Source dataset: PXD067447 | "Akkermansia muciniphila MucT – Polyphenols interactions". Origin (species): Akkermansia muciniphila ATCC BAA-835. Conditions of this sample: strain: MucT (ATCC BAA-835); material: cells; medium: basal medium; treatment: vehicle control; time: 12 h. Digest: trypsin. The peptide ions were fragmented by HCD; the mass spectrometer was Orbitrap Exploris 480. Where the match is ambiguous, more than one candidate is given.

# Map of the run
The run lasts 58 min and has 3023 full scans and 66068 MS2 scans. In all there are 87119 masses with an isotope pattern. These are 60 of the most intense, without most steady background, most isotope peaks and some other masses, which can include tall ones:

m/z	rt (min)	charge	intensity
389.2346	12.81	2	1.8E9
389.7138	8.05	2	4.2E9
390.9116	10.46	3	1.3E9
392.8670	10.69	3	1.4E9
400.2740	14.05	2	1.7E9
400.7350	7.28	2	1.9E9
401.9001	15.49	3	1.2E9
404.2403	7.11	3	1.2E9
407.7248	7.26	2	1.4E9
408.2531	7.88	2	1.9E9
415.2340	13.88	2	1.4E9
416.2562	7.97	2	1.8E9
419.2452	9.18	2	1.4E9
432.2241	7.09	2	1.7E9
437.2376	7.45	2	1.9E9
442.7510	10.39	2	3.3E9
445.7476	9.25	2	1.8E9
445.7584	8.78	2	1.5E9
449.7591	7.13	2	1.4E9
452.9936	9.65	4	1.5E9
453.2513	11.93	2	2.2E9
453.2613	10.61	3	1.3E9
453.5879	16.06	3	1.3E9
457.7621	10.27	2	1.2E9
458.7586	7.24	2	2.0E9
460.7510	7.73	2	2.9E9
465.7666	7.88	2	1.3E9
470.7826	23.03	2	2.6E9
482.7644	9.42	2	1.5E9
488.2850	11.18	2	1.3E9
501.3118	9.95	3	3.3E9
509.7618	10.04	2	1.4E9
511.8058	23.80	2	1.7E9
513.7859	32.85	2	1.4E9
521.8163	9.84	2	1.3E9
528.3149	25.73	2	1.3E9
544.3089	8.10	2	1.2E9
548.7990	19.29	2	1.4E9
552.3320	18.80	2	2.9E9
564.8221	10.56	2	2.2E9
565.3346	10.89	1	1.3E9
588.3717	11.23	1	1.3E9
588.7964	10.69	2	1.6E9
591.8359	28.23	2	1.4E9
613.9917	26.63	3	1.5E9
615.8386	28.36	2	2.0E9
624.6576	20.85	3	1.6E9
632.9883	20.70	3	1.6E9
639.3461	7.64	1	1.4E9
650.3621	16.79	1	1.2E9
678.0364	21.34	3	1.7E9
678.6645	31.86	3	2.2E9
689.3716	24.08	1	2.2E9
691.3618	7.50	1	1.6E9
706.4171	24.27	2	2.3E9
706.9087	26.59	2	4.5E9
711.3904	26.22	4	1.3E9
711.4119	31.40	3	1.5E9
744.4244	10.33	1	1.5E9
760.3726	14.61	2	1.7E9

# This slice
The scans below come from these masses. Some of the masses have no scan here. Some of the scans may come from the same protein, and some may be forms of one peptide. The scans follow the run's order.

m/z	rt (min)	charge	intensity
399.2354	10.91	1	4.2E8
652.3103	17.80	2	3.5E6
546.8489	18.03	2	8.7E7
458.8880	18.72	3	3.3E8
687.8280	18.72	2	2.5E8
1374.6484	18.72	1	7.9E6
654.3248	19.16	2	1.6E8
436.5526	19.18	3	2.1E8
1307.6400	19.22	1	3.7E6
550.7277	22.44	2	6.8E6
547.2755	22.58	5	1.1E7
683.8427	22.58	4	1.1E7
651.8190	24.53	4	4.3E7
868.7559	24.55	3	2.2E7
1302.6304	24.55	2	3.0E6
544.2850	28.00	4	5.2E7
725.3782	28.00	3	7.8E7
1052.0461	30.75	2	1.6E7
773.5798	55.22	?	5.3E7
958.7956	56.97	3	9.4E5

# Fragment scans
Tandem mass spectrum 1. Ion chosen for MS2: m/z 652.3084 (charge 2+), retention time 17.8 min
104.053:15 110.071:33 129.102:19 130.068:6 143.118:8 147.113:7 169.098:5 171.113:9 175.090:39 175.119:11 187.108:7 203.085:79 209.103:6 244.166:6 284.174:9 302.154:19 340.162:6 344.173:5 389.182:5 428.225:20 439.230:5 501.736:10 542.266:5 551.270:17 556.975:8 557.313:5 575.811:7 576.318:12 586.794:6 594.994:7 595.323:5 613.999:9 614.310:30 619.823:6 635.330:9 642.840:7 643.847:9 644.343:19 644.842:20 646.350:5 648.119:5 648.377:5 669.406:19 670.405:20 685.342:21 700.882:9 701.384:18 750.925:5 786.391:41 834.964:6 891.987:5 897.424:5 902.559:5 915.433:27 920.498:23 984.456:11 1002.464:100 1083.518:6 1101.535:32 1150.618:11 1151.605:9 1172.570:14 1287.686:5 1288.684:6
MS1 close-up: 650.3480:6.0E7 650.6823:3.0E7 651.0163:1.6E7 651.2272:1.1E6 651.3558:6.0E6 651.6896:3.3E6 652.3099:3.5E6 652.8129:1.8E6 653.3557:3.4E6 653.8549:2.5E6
Assigned peaks:
mz,ion
147.113,y1+
284.174,y2+
428.225,y4+
614.310,y5+
685.342,y6+
786.391,y7+
915.433,y8+
1002.464,y9+
501.736,y9++
1101.535,y10+
551.270,y10++
1172.570,y11+
586.794,y11++
203.085,b2+
302.154,b3+
389.182,b4+
129.102,y1-H2O+
897.424,y8-H2O+
984.456,y9-H2O+
1083.518,y10-H2O+
542.266,y10-H2O++
175.090,a2+
143.118,AV-CO internal
169.098,VS-H2O internal
171.113,AV internal
187.108,VS internal
104.053,Imm-M
110.071,Imm-H
Potential peptides: {"MAVSETAWGSHK": "very strong"}
Source protein: beta-N-acetylhexosaminidase (Amuc_1032, B2UQX3)

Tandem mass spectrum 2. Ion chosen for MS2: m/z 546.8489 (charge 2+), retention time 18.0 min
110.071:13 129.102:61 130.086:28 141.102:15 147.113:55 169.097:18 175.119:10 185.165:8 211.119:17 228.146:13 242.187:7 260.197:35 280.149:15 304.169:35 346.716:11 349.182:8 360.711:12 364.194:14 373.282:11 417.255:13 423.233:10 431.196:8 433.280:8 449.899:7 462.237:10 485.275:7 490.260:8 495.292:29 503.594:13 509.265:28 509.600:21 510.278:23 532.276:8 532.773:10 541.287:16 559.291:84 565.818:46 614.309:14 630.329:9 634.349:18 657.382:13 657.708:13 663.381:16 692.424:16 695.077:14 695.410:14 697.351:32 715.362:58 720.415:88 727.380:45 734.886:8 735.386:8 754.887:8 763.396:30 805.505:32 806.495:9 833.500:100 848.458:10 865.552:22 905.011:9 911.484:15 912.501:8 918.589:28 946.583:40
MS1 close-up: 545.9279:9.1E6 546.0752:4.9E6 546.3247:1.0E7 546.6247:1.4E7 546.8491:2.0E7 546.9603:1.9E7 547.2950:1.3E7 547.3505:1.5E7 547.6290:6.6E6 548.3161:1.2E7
Assigned peaks:
mz,ion
147.113,y1+
260.197,y2+
373.282,y3+
865.552,y9+
433.280,y9++
228.146,b2+
510.278,b6+
304.169,b7++
720.415,b8+
360.711,b8++
833.500,b9+
417.255,b9++
946.583,b10+
129.102,y1-H2O+
130.086,y1-NH3+
242.187,y2-H2O+
211.119,b2-NH3+
692.424,a8+
805.505,a9+
918.589,a10+
Potential peptides: {"ARPGGAPILLK": "very strong"}
Source protein: beta-N-acetylhexosaminidase (Amuc_1032, B2UQX3)
Apparently also in the isolation window: KADGLETPVPAPPAM(+15.99)K (3+), giving y4+ 462.237, b5+ 485.275, y5+ 559.291, y6+ 630.329, b7+ 715.362, y7+ 727.380, b9+ 911.484

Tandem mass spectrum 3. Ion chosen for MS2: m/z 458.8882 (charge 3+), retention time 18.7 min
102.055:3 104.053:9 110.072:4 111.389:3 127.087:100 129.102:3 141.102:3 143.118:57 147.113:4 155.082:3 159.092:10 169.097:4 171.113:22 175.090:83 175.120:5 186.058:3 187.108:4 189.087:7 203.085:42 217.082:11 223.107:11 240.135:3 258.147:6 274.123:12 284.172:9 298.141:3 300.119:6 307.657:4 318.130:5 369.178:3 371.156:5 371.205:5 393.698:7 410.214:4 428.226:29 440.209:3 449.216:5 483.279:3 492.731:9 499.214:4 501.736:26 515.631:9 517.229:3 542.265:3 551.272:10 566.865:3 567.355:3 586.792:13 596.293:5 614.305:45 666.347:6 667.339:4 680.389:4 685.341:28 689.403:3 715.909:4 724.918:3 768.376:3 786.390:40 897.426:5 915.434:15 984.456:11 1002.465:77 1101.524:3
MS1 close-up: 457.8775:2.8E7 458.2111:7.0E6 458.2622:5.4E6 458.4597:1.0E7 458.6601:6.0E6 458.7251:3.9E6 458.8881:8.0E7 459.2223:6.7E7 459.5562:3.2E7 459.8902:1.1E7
Against scan 1, the neutral mass is about 71.04 Da heavier. The peaks in common include scan 1's y6+, y7+, y8+, y9+, y9++, y10+, y10++ and y11++. Moved by the same mass: that scan's b2+ to 274.123 (b3+ here).
Assigned peaks:
mz,ion
147.113,y1+
284.172,y2+
371.205,y3+
428.226,y4+
614.305,y5+
307.657,y5++
685.341,y6+
786.390,y7+
393.698,y7++
915.434,y8+
1002.465,y9+
501.736,y9++
1101.524,y10+
551.272,y10++
586.792,y11++
203.085,b2+
274.123,b3+
129.102,y1-H2O+
410.214,y4-H2O+
596.293,y5-H2O+
768.376,y7-H2O+
897.426,y8-H2O+
449.216,y8-H2O++
984.456,y9-H2O+
492.731,y9-H2O++
542.265,y10-H2O++
175.090,a2+
143.118,AV-CO internal
169.097,VS-H2O internal
171.113,AV internal
187.108,VS internal
189.087,SE-CO internal
217.082,SE internal
240.135,AVS-H2O internal
258.147,AVS internal
300.119,SET-H2O internal
318.130,SET internal
102.055,Imm-E
104.053,Imm-M
110.072,Imm-H
159.092,Imm-W
Potential peptides: {"AMAVSETAWGSHK": "very strong"}
Source protein: beta-N-acetylhexosaminidase (Amuc_1032, B2UQX3)

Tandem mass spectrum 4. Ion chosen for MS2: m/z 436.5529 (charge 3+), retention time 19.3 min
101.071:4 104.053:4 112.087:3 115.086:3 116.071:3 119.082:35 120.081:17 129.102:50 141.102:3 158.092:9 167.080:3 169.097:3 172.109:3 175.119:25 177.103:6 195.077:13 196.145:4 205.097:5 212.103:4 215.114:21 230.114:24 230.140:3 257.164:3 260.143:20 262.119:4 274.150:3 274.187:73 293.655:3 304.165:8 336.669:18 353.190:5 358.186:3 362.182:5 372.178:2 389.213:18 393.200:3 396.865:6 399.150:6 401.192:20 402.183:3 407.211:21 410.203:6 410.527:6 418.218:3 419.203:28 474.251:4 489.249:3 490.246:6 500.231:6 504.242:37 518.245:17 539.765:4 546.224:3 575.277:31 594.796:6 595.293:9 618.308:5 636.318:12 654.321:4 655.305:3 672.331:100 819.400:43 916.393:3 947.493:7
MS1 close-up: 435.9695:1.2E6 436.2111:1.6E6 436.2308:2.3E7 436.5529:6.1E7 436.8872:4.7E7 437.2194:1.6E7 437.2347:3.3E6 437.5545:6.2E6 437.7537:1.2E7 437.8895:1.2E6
Assigned peaks:
mz,ion
175.119,y1+
274.187,y2+
389.213,y3+
504.242,y4+
575.277,y5+
672.331,y6+
336.669,y6++
819.400,y7+
410.203,y7++
947.493,y8+
474.251,y8++
230.114,b2+
489.249,b4+
636.318,b5+
158.092,y1-NH3+
257.164,y2-NH3+
654.321,y6-H2O+
655.305,y6-NH3+
594.796,y10-H2O++
595.293,y10-NH3++
212.103,b2-H2O+
618.308,b5-H2O+
358.186,b6-H2O++
141.102,PA-CO internal
169.097,PA internal
260.143,MK internal
399.150,PADD internal
407.211,MKF internal
101.071,Imm-Q
104.053,Imm-M
112.087,Imm-R-NH3
120.081,Imm-F
Potential peptides: {"TQMKFPADDVR": "very strong"}
Source protein: beta-N-acetylhexosaminidase (Amuc_1032, B2UQX3)

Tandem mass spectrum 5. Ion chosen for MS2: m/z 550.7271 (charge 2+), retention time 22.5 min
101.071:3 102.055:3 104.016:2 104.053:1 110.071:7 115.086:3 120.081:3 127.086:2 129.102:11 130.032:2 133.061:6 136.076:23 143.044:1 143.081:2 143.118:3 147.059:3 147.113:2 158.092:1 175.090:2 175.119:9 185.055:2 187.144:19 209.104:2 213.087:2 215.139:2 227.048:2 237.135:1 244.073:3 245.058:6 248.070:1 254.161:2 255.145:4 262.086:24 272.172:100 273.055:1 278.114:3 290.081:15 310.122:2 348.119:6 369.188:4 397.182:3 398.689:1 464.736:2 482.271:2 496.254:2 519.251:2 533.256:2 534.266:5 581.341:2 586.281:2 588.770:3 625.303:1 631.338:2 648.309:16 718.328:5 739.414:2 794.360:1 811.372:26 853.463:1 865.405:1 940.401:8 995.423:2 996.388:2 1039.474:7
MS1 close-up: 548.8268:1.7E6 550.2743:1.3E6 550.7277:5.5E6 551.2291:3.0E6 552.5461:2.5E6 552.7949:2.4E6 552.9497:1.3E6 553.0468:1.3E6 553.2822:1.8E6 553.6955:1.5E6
Assigned peaks:
mz,ion
175.119,y1+
272.172,y2+
534.266,y4+
648.309,y5+
811.372,y6+
290.081,b2+
158.092,y1-NH3+
254.161,y2-H2O+
255.145,y2-NH3+
369.188,y3-H2O+
397.182,y6-H2O++
262.086,a2+
213.087,DP internal
278.114,YN internal
120.081,Imm-F
136.076,Imm-Y
Potential peptides: {"DC(+71.04)YNFDPR": "moderate"}
Source protein: beta-N-acetylhexosaminidase (Amuc_1032, B2UQX3), if the peptide is right

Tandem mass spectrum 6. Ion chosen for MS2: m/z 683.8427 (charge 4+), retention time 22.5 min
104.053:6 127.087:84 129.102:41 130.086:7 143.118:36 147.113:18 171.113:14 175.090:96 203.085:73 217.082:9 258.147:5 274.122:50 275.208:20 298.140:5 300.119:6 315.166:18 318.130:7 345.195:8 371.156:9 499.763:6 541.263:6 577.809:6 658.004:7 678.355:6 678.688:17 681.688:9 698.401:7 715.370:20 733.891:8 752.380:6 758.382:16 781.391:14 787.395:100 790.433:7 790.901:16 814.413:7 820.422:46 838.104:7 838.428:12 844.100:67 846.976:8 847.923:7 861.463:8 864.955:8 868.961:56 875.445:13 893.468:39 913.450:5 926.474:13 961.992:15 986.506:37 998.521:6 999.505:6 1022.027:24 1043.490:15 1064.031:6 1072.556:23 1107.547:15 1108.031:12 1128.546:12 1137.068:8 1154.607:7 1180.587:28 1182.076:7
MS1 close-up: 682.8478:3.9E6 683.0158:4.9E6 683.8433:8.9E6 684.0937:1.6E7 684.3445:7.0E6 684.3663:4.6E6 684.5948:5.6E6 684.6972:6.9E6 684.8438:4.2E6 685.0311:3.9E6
Relative to scan 3, this peptide measures about 1357.70 Da heavier. Shared peaks include that scan's b2+, b3+ and y1+. Shifted by that mass, divided by the ion's charge: that scan's y5++ to 986.506 (y16++ here), y7++ to 1072.556 (y18++ here), y9++ to 1180.587 (y20++ here).
Assigned peaks:
mz,ion
147.113,y1+
275.208,y2+
864.955,y14++
893.468,y15++
986.506,y16++
658.004,y16+++
1022.027,y17++
681.688,y17+++
1072.556,y18++
715.370,y18+++
1137.068,y19++
758.382,y19+++
1180.587,y20++
787.395,y20+++
820.422,y21+++
844.100,y22+++
203.085,b2+
274.122,b3+
129.102,y1-H2O+
130.086,y1-NH3+
1064.031,y18-NH3++
1128.546,y19-NH3++
175.090,a2+
143.118,AV-CO internal
171.113,AV internal
217.082,SE internal
258.147,EK internal
300.119,SET-H2O internal
318.130,SET internal
104.053,Imm-M
Potential peptides: {"AMAVSETAWGSHKNRPSLEEFEKK": "strong"}
Source protein: beta-N-acetylhexosaminidase (Amuc_1032, B2UQX3)
Apparently also in the isolation window: KADPEDIKGVHFKYTFR (3+), giving b3+ 315.166, b5+ 541.263, y6+ 861.463, y7+ 998.521, y9+ 1154.607

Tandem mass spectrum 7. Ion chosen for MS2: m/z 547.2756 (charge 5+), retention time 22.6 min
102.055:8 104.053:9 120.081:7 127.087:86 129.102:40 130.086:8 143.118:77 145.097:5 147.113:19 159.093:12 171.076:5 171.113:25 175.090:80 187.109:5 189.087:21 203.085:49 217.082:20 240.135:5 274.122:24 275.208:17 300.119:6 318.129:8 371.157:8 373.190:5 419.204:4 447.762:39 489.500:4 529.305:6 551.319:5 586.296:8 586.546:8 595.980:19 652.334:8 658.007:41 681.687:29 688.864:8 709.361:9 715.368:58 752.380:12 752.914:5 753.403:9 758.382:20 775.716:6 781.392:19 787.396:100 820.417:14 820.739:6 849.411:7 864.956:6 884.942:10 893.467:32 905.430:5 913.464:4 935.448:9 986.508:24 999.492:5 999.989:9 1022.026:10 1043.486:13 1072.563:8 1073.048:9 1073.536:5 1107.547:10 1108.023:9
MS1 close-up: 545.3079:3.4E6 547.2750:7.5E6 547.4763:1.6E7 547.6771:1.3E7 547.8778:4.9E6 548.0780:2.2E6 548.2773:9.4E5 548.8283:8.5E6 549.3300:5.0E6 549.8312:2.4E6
Same neutral mass as scan 6, at another charge and at about the same time. The peaks in common include scan 6's y16++, y16+++, y17++, y17+++, y18+++, y19+++, y20+++ and y21+++.
Assigned peaks:
mz,ion
147.113,y1+
275.208,y2+
551.319,y4+
688.864,y11++
752.914,y12++
864.956,y14++
893.467,y15++
595.980,y15+++
986.508,y16++
658.007,y16+++
1022.026,y17++
681.687,y17+++
715.368,y18+++
758.382,y19+++
787.396,y20+++
820.417,y21+++
203.085,b2+
274.122,b3+
373.190,b4+
129.102,y1-H2O+
130.086,y1-NH3+
175.090,a2+
143.118,AV-CO internal
171.113,AV internal
187.109,VS internal
189.087,SE-CO internal
217.082,SE internal
300.119,SET-H2O internal
318.129,SET internal
102.055,Imm-E
104.053,Imm-M
120.081,Imm-F
159.093,Imm-W
Potential peptides: {"AMAVSETAWGSHKNRPSLEEFEKK": "very strong"}
Source protein: beta-N-acetylhexosaminidase (Amuc_1032, B2UQX3)

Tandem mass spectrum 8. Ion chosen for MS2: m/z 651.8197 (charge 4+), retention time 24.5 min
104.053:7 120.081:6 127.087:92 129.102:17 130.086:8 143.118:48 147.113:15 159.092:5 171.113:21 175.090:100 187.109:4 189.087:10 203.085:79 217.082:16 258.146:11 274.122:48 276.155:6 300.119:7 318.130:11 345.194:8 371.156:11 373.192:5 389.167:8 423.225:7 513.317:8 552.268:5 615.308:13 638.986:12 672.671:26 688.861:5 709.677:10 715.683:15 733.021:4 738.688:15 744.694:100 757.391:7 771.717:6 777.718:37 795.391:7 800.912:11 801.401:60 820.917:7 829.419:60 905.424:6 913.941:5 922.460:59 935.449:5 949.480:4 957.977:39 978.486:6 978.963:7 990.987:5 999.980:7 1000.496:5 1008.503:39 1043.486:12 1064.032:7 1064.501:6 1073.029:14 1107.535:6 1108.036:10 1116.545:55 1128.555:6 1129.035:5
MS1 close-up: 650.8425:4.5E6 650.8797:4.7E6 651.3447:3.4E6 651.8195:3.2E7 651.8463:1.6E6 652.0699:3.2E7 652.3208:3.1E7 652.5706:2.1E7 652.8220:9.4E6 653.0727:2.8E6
Relative to scan 7, the neutral mass is about 128.09 Da lighter. Shared peaks include scan 7's b2+, b3+, b4+ and y1+. Moved by the same mass, divided by the ion's charge: scan 7's y4+ to 423.225 (y3+ here), y12++ to 688.861 (y11++ here), y14++ to 800.912 (y13++ here), y15++ to 829.419 (y14++ here), y16++ to 922.460 (y15++ here).
Assigned peaks:
mz,ion
147.113,y1+
276.155,y2+
423.225,y3+
552.268,y4+
978.486,y8+
688.861,y11++
757.391,y12++
800.912,y13++
829.419,y14++
922.460,y15++
615.308,y15+++
957.977,y16++
638.986,y16+++
1008.503,y17++
672.671,y17+++
1073.029,y18++
715.683,y18+++
1116.545,y19++
744.694,y19+++
777.718,y20+++
801.401,y21+++
203.085,b2+
274.122,b3+
373.192,b4+
129.102,y1-H2O+
130.086,y1-NH3+
258.146,y2-H2O+
913.941,y15-NH3++
999.980,y17-NH3++
1064.501,y18-NH3++
1107.535,y19-H2O++
1108.036,y19-NH3++
175.090,a2+
345.194,a4+
143.118,AV-CO internal
171.113,AV internal
187.109,VS internal
189.087,SE-CO internal
217.082,SE internal
300.119,SET-H2O internal
318.130,SET internal
389.167,SETA internal
104.053,Imm-M
120.081,Imm-F
159.092,Imm-W
Potential peptides: {"AMAVSETAWGSHKNRPSLEEFEK": "very strong"}
Source protein: beta-N-acetylhexosaminidase (Amuc_1032, B2UQX3)

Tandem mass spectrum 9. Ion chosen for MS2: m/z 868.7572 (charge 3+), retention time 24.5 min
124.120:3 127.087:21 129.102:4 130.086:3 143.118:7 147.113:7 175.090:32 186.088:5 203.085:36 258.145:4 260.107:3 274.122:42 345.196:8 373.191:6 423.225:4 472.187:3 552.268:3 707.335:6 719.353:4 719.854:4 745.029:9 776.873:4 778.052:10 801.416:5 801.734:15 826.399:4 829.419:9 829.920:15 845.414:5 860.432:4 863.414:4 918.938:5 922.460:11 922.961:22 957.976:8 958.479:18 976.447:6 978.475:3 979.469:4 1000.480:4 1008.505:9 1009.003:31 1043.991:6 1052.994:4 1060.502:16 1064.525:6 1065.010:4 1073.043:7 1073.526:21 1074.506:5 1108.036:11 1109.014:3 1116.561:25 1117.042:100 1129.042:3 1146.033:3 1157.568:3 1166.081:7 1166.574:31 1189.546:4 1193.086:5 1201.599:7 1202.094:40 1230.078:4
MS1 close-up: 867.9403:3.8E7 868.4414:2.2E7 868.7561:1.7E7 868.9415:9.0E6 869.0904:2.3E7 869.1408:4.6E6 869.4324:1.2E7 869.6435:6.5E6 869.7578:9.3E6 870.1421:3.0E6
The same neutral mass as scan 8, at another charge and at about the same time. Shared peaks include that scan's y1+, y3+, y4+, y8+, y14++, y15++, y16++ and y17++.
Assigned peaks:
mz,ion
147.113,y1+
423.225,y3+
552.268,y4+
978.475,y8+
829.419,y14++
922.460,y15++
957.976,y16++
1008.505,y17++
1166.081,y20++
1201.599,y21++
203.085,b2+
274.122,b3+
373.191,b4+
129.102,y1-H2O+
130.086,y1-NH3+
258.145,y2-H2O+
863.414,y7-H2O+
1116.561,y9-H2O+
1108.036,y19-NH3++
1157.568,y20-NH3++
1193.086,y21-NH3++
175.090,a2+
345.196,a4+
829.920,y14++ 13C
922.961,y15++ 13C
Potential peptides: {"AMAVSETAWGSHKNRPSLEEFEK": "very strong"}
Source protein: beta-N-acetylhexosaminidase (Amuc_1032, B2UQX3)

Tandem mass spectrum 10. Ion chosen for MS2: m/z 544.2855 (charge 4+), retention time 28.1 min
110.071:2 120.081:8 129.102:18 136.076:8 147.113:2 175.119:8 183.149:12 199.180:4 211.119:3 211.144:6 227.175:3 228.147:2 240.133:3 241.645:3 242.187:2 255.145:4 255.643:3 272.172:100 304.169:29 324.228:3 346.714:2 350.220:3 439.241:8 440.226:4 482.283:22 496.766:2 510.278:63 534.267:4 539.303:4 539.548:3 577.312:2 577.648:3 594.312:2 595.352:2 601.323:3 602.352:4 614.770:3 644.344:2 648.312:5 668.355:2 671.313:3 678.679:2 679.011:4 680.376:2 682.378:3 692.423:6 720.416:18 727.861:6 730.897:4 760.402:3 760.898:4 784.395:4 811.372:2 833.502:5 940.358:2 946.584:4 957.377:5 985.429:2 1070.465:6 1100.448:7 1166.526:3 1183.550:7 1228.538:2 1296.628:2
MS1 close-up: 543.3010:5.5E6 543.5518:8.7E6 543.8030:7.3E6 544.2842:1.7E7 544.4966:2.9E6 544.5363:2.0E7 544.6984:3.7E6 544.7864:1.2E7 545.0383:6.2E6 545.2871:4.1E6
Relative to scan 2, this peptide measures about 1081.43 Da heavier. Shared peaks include that scan's b2+, b6+, b7++, b8+, b9+ and b10+. Moved by the same mass: that scan's y1+ to 1228.538 (y9+ here).
Assigned peaks:
mz,ion
175.119,y1+
272.172,y2+
534.267,y4+
648.312,y5+
811.372,y6+
1100.448,y8+
1228.538,y9+
614.770,y9++
671.313,y10++
727.861,y11++
784.395,y12++
228.147,b2+
439.241,b5+
510.278,b6+
255.643,b6++
304.169,b7++
720.416,b8+
833.502,b9+
946.584,b10+
595.352,b12++
682.378,b13++
255.145,y2-NH3+
211.119,b2-NH3+
482.283,a6+
692.423,a8+
183.149,PI-CO internal
199.180,IL-CO internal
211.144,PI internal
227.175,IL internal
242.187,LK internal
324.228,PIL internal
120.081,Imm-F
136.076,Imm-Y
Potential peptides: {"ARPGGAPILLKDC(+71.04)YNFDPR": "strong"}
Source protein: beta-N-acetylhexosaminidase (Amuc_1032, B2UQX3)

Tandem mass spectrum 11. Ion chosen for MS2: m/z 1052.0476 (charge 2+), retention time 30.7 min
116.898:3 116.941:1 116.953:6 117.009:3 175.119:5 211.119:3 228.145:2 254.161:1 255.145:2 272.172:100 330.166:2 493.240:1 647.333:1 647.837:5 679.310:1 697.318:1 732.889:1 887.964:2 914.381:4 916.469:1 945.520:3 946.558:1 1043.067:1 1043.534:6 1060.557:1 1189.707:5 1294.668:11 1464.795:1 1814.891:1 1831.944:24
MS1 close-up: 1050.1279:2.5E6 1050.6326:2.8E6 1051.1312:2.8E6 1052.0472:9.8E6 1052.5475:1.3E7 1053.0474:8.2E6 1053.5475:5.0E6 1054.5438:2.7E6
Against scan 10, this peptide measures about 71.03 Da lighter. The peaks in common include scan 10's b2+, y1+ and y2+.
Assigned peaks:
mz,ion
175.119,y1+
272.172,y2+
914.381,y7+
228.145,b2+
1189.707,b12+
916.469,b17++
254.161,y2-H2O+
255.145,y2-NH3+
211.119,b2-NH3+
1814.891,b17-NH3+
1043.534,p-NH3++
Potential peptides: {"ARPGGAPILLKDCYNFDPR": "weak"}
Source protein: beta-N-acetylhexosaminidase (Amuc_1032, B2UQX3), if the peptide is right

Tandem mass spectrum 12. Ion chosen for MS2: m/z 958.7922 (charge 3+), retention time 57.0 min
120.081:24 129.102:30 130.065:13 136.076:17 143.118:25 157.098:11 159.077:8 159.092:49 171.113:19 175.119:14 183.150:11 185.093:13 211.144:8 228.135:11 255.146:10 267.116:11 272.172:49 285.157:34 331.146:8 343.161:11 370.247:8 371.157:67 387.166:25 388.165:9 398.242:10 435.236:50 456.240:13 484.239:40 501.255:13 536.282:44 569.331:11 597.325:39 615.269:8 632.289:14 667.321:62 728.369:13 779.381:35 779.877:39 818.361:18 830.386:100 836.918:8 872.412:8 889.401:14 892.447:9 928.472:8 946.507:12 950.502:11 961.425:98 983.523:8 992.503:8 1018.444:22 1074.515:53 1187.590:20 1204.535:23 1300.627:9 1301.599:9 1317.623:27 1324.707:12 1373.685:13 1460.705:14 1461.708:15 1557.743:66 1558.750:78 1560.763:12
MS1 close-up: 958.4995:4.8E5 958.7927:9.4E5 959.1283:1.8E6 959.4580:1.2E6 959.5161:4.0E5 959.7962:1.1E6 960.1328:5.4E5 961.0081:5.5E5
Assigned peaks:
mz,ion
175.119,y1+
272.172,y2+
435.236,y3+
536.282,y4+
667.321,y5+
830.386,y6+
961.425,y7+
1074.515,y8+
1187.590,y9+
1373.685,y11+
1460.705,y12+
1557.743,y13+
779.381,y13++
171.113,b2+
285.157,b3+
398.242,b4+
501.255,b5+
632.289,b6+
818.361,b7+
889.401,b8+
1018.444,b9+
1204.535,b10+
1317.623,b11+
255.146,y2-NH3+
615.269,b6-NH3+
143.118,a2+
370.247,a4+
157.098,PS-CO internal
183.150,IP-CO internal
185.093,PS internal
211.144,IP internal
228.135,IN internal
331.146,NLC internal
371.157,PSGE internal
387.166,WAE internal
484.239,PSGEL internal
597.325,PSGELL internal
136.076,Imm-Y
159.092,Imm-W
779.877,y13++ 13C
1461.708,y12+ 13C
1558.750,y13+ 13C
Potential peptides: {"GINLCMWAEWIPSGELLMYMTYPR": "very strong"}
Source protein: beta-N-acetylhexosaminidase (Amuc_1032, B2UQX3)

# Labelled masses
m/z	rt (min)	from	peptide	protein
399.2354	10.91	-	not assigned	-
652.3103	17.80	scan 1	MAVSETAWGSHK	beta-N-acetylhexosaminidase (B2UQX3)
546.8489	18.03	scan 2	ARPGGAPILLK	beta-N-acetylhexosaminidase (B2UQX3)
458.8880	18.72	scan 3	AMAVSETAWGSHK	beta-N-acetylhexosaminidase (B2UQX3)
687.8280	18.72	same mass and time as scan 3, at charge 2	AMAVSETAWGSHK	beta-N-acetylhexosaminidase (B2UQX3)
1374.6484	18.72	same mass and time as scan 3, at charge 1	AMAVSETAWGSHK	beta-N-acetylhexosaminidase (B2UQX3)
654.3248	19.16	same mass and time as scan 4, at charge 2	TQMKFPADDVR	beta-N-acetylhexosaminidase (B2UQX3)
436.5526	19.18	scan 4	TQMKFPADDVR	beta-N-acetylhexosaminidase (B2UQX3)
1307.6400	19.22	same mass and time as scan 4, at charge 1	TQMKFPADDVR	beta-N-acetylhexosaminidase (B2UQX3)
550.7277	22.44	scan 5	DC(+71.04)YNFDPR (uncertain)	beta-N-acetylhexosaminidase (B2UQX3), if the peptide is right
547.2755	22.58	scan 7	AMAVSETAWGSHKNRPSLEEFEKK	beta-N-acetylhexosaminidase (B2UQX3)
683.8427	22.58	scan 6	AMAVSETAWGSHKNRPSLEEFEKK	beta-N-acetylhexosaminidase (B2UQX3)
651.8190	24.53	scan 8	AMAVSETAWGSHKNRPSLEEFEK	beta-N-acetylhexosaminidase (B2UQX3)
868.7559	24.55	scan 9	AMAVSETAWGSHKNRPSLEEFEK	beta-N-acetylhexosaminidase (B2UQX3)
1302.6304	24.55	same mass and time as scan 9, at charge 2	AMAVSETAWGSHKNRPSLEEFEK	beta-N-acetylhexosaminidase (B2UQX3)
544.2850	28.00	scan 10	ARPGGAPILLKDC(+71.04)YNFDPR	beta-N-acetylhexosaminidase (B2UQX3)
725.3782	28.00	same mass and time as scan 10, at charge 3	ARPGGAPILLKDC(+71.04)YNFDPR	beta-N-acetylhexosaminidase (B2UQX3)
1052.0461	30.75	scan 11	ARPGGAPILLKDCYNFDPR (uncertain)	beta-N-acetylhexosaminidase (B2UQX3), if the peptide is right
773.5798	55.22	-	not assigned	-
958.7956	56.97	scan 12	GINLCMWAEWIPSGELLMYMTYPR	beta-N-acetylhexosaminidase (B2UQX3)

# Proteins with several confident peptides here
- Scans 1, 2, 3, 4, 6, 7, 8, 9, 10 and 12: 8 peptides of beta-N-acetylhexosaminidase (Amuc_1032, B2UQX3). These scans cover residues 378-407 and 420-467 of its 518 residues. Scans 5 and 11 may belong here too.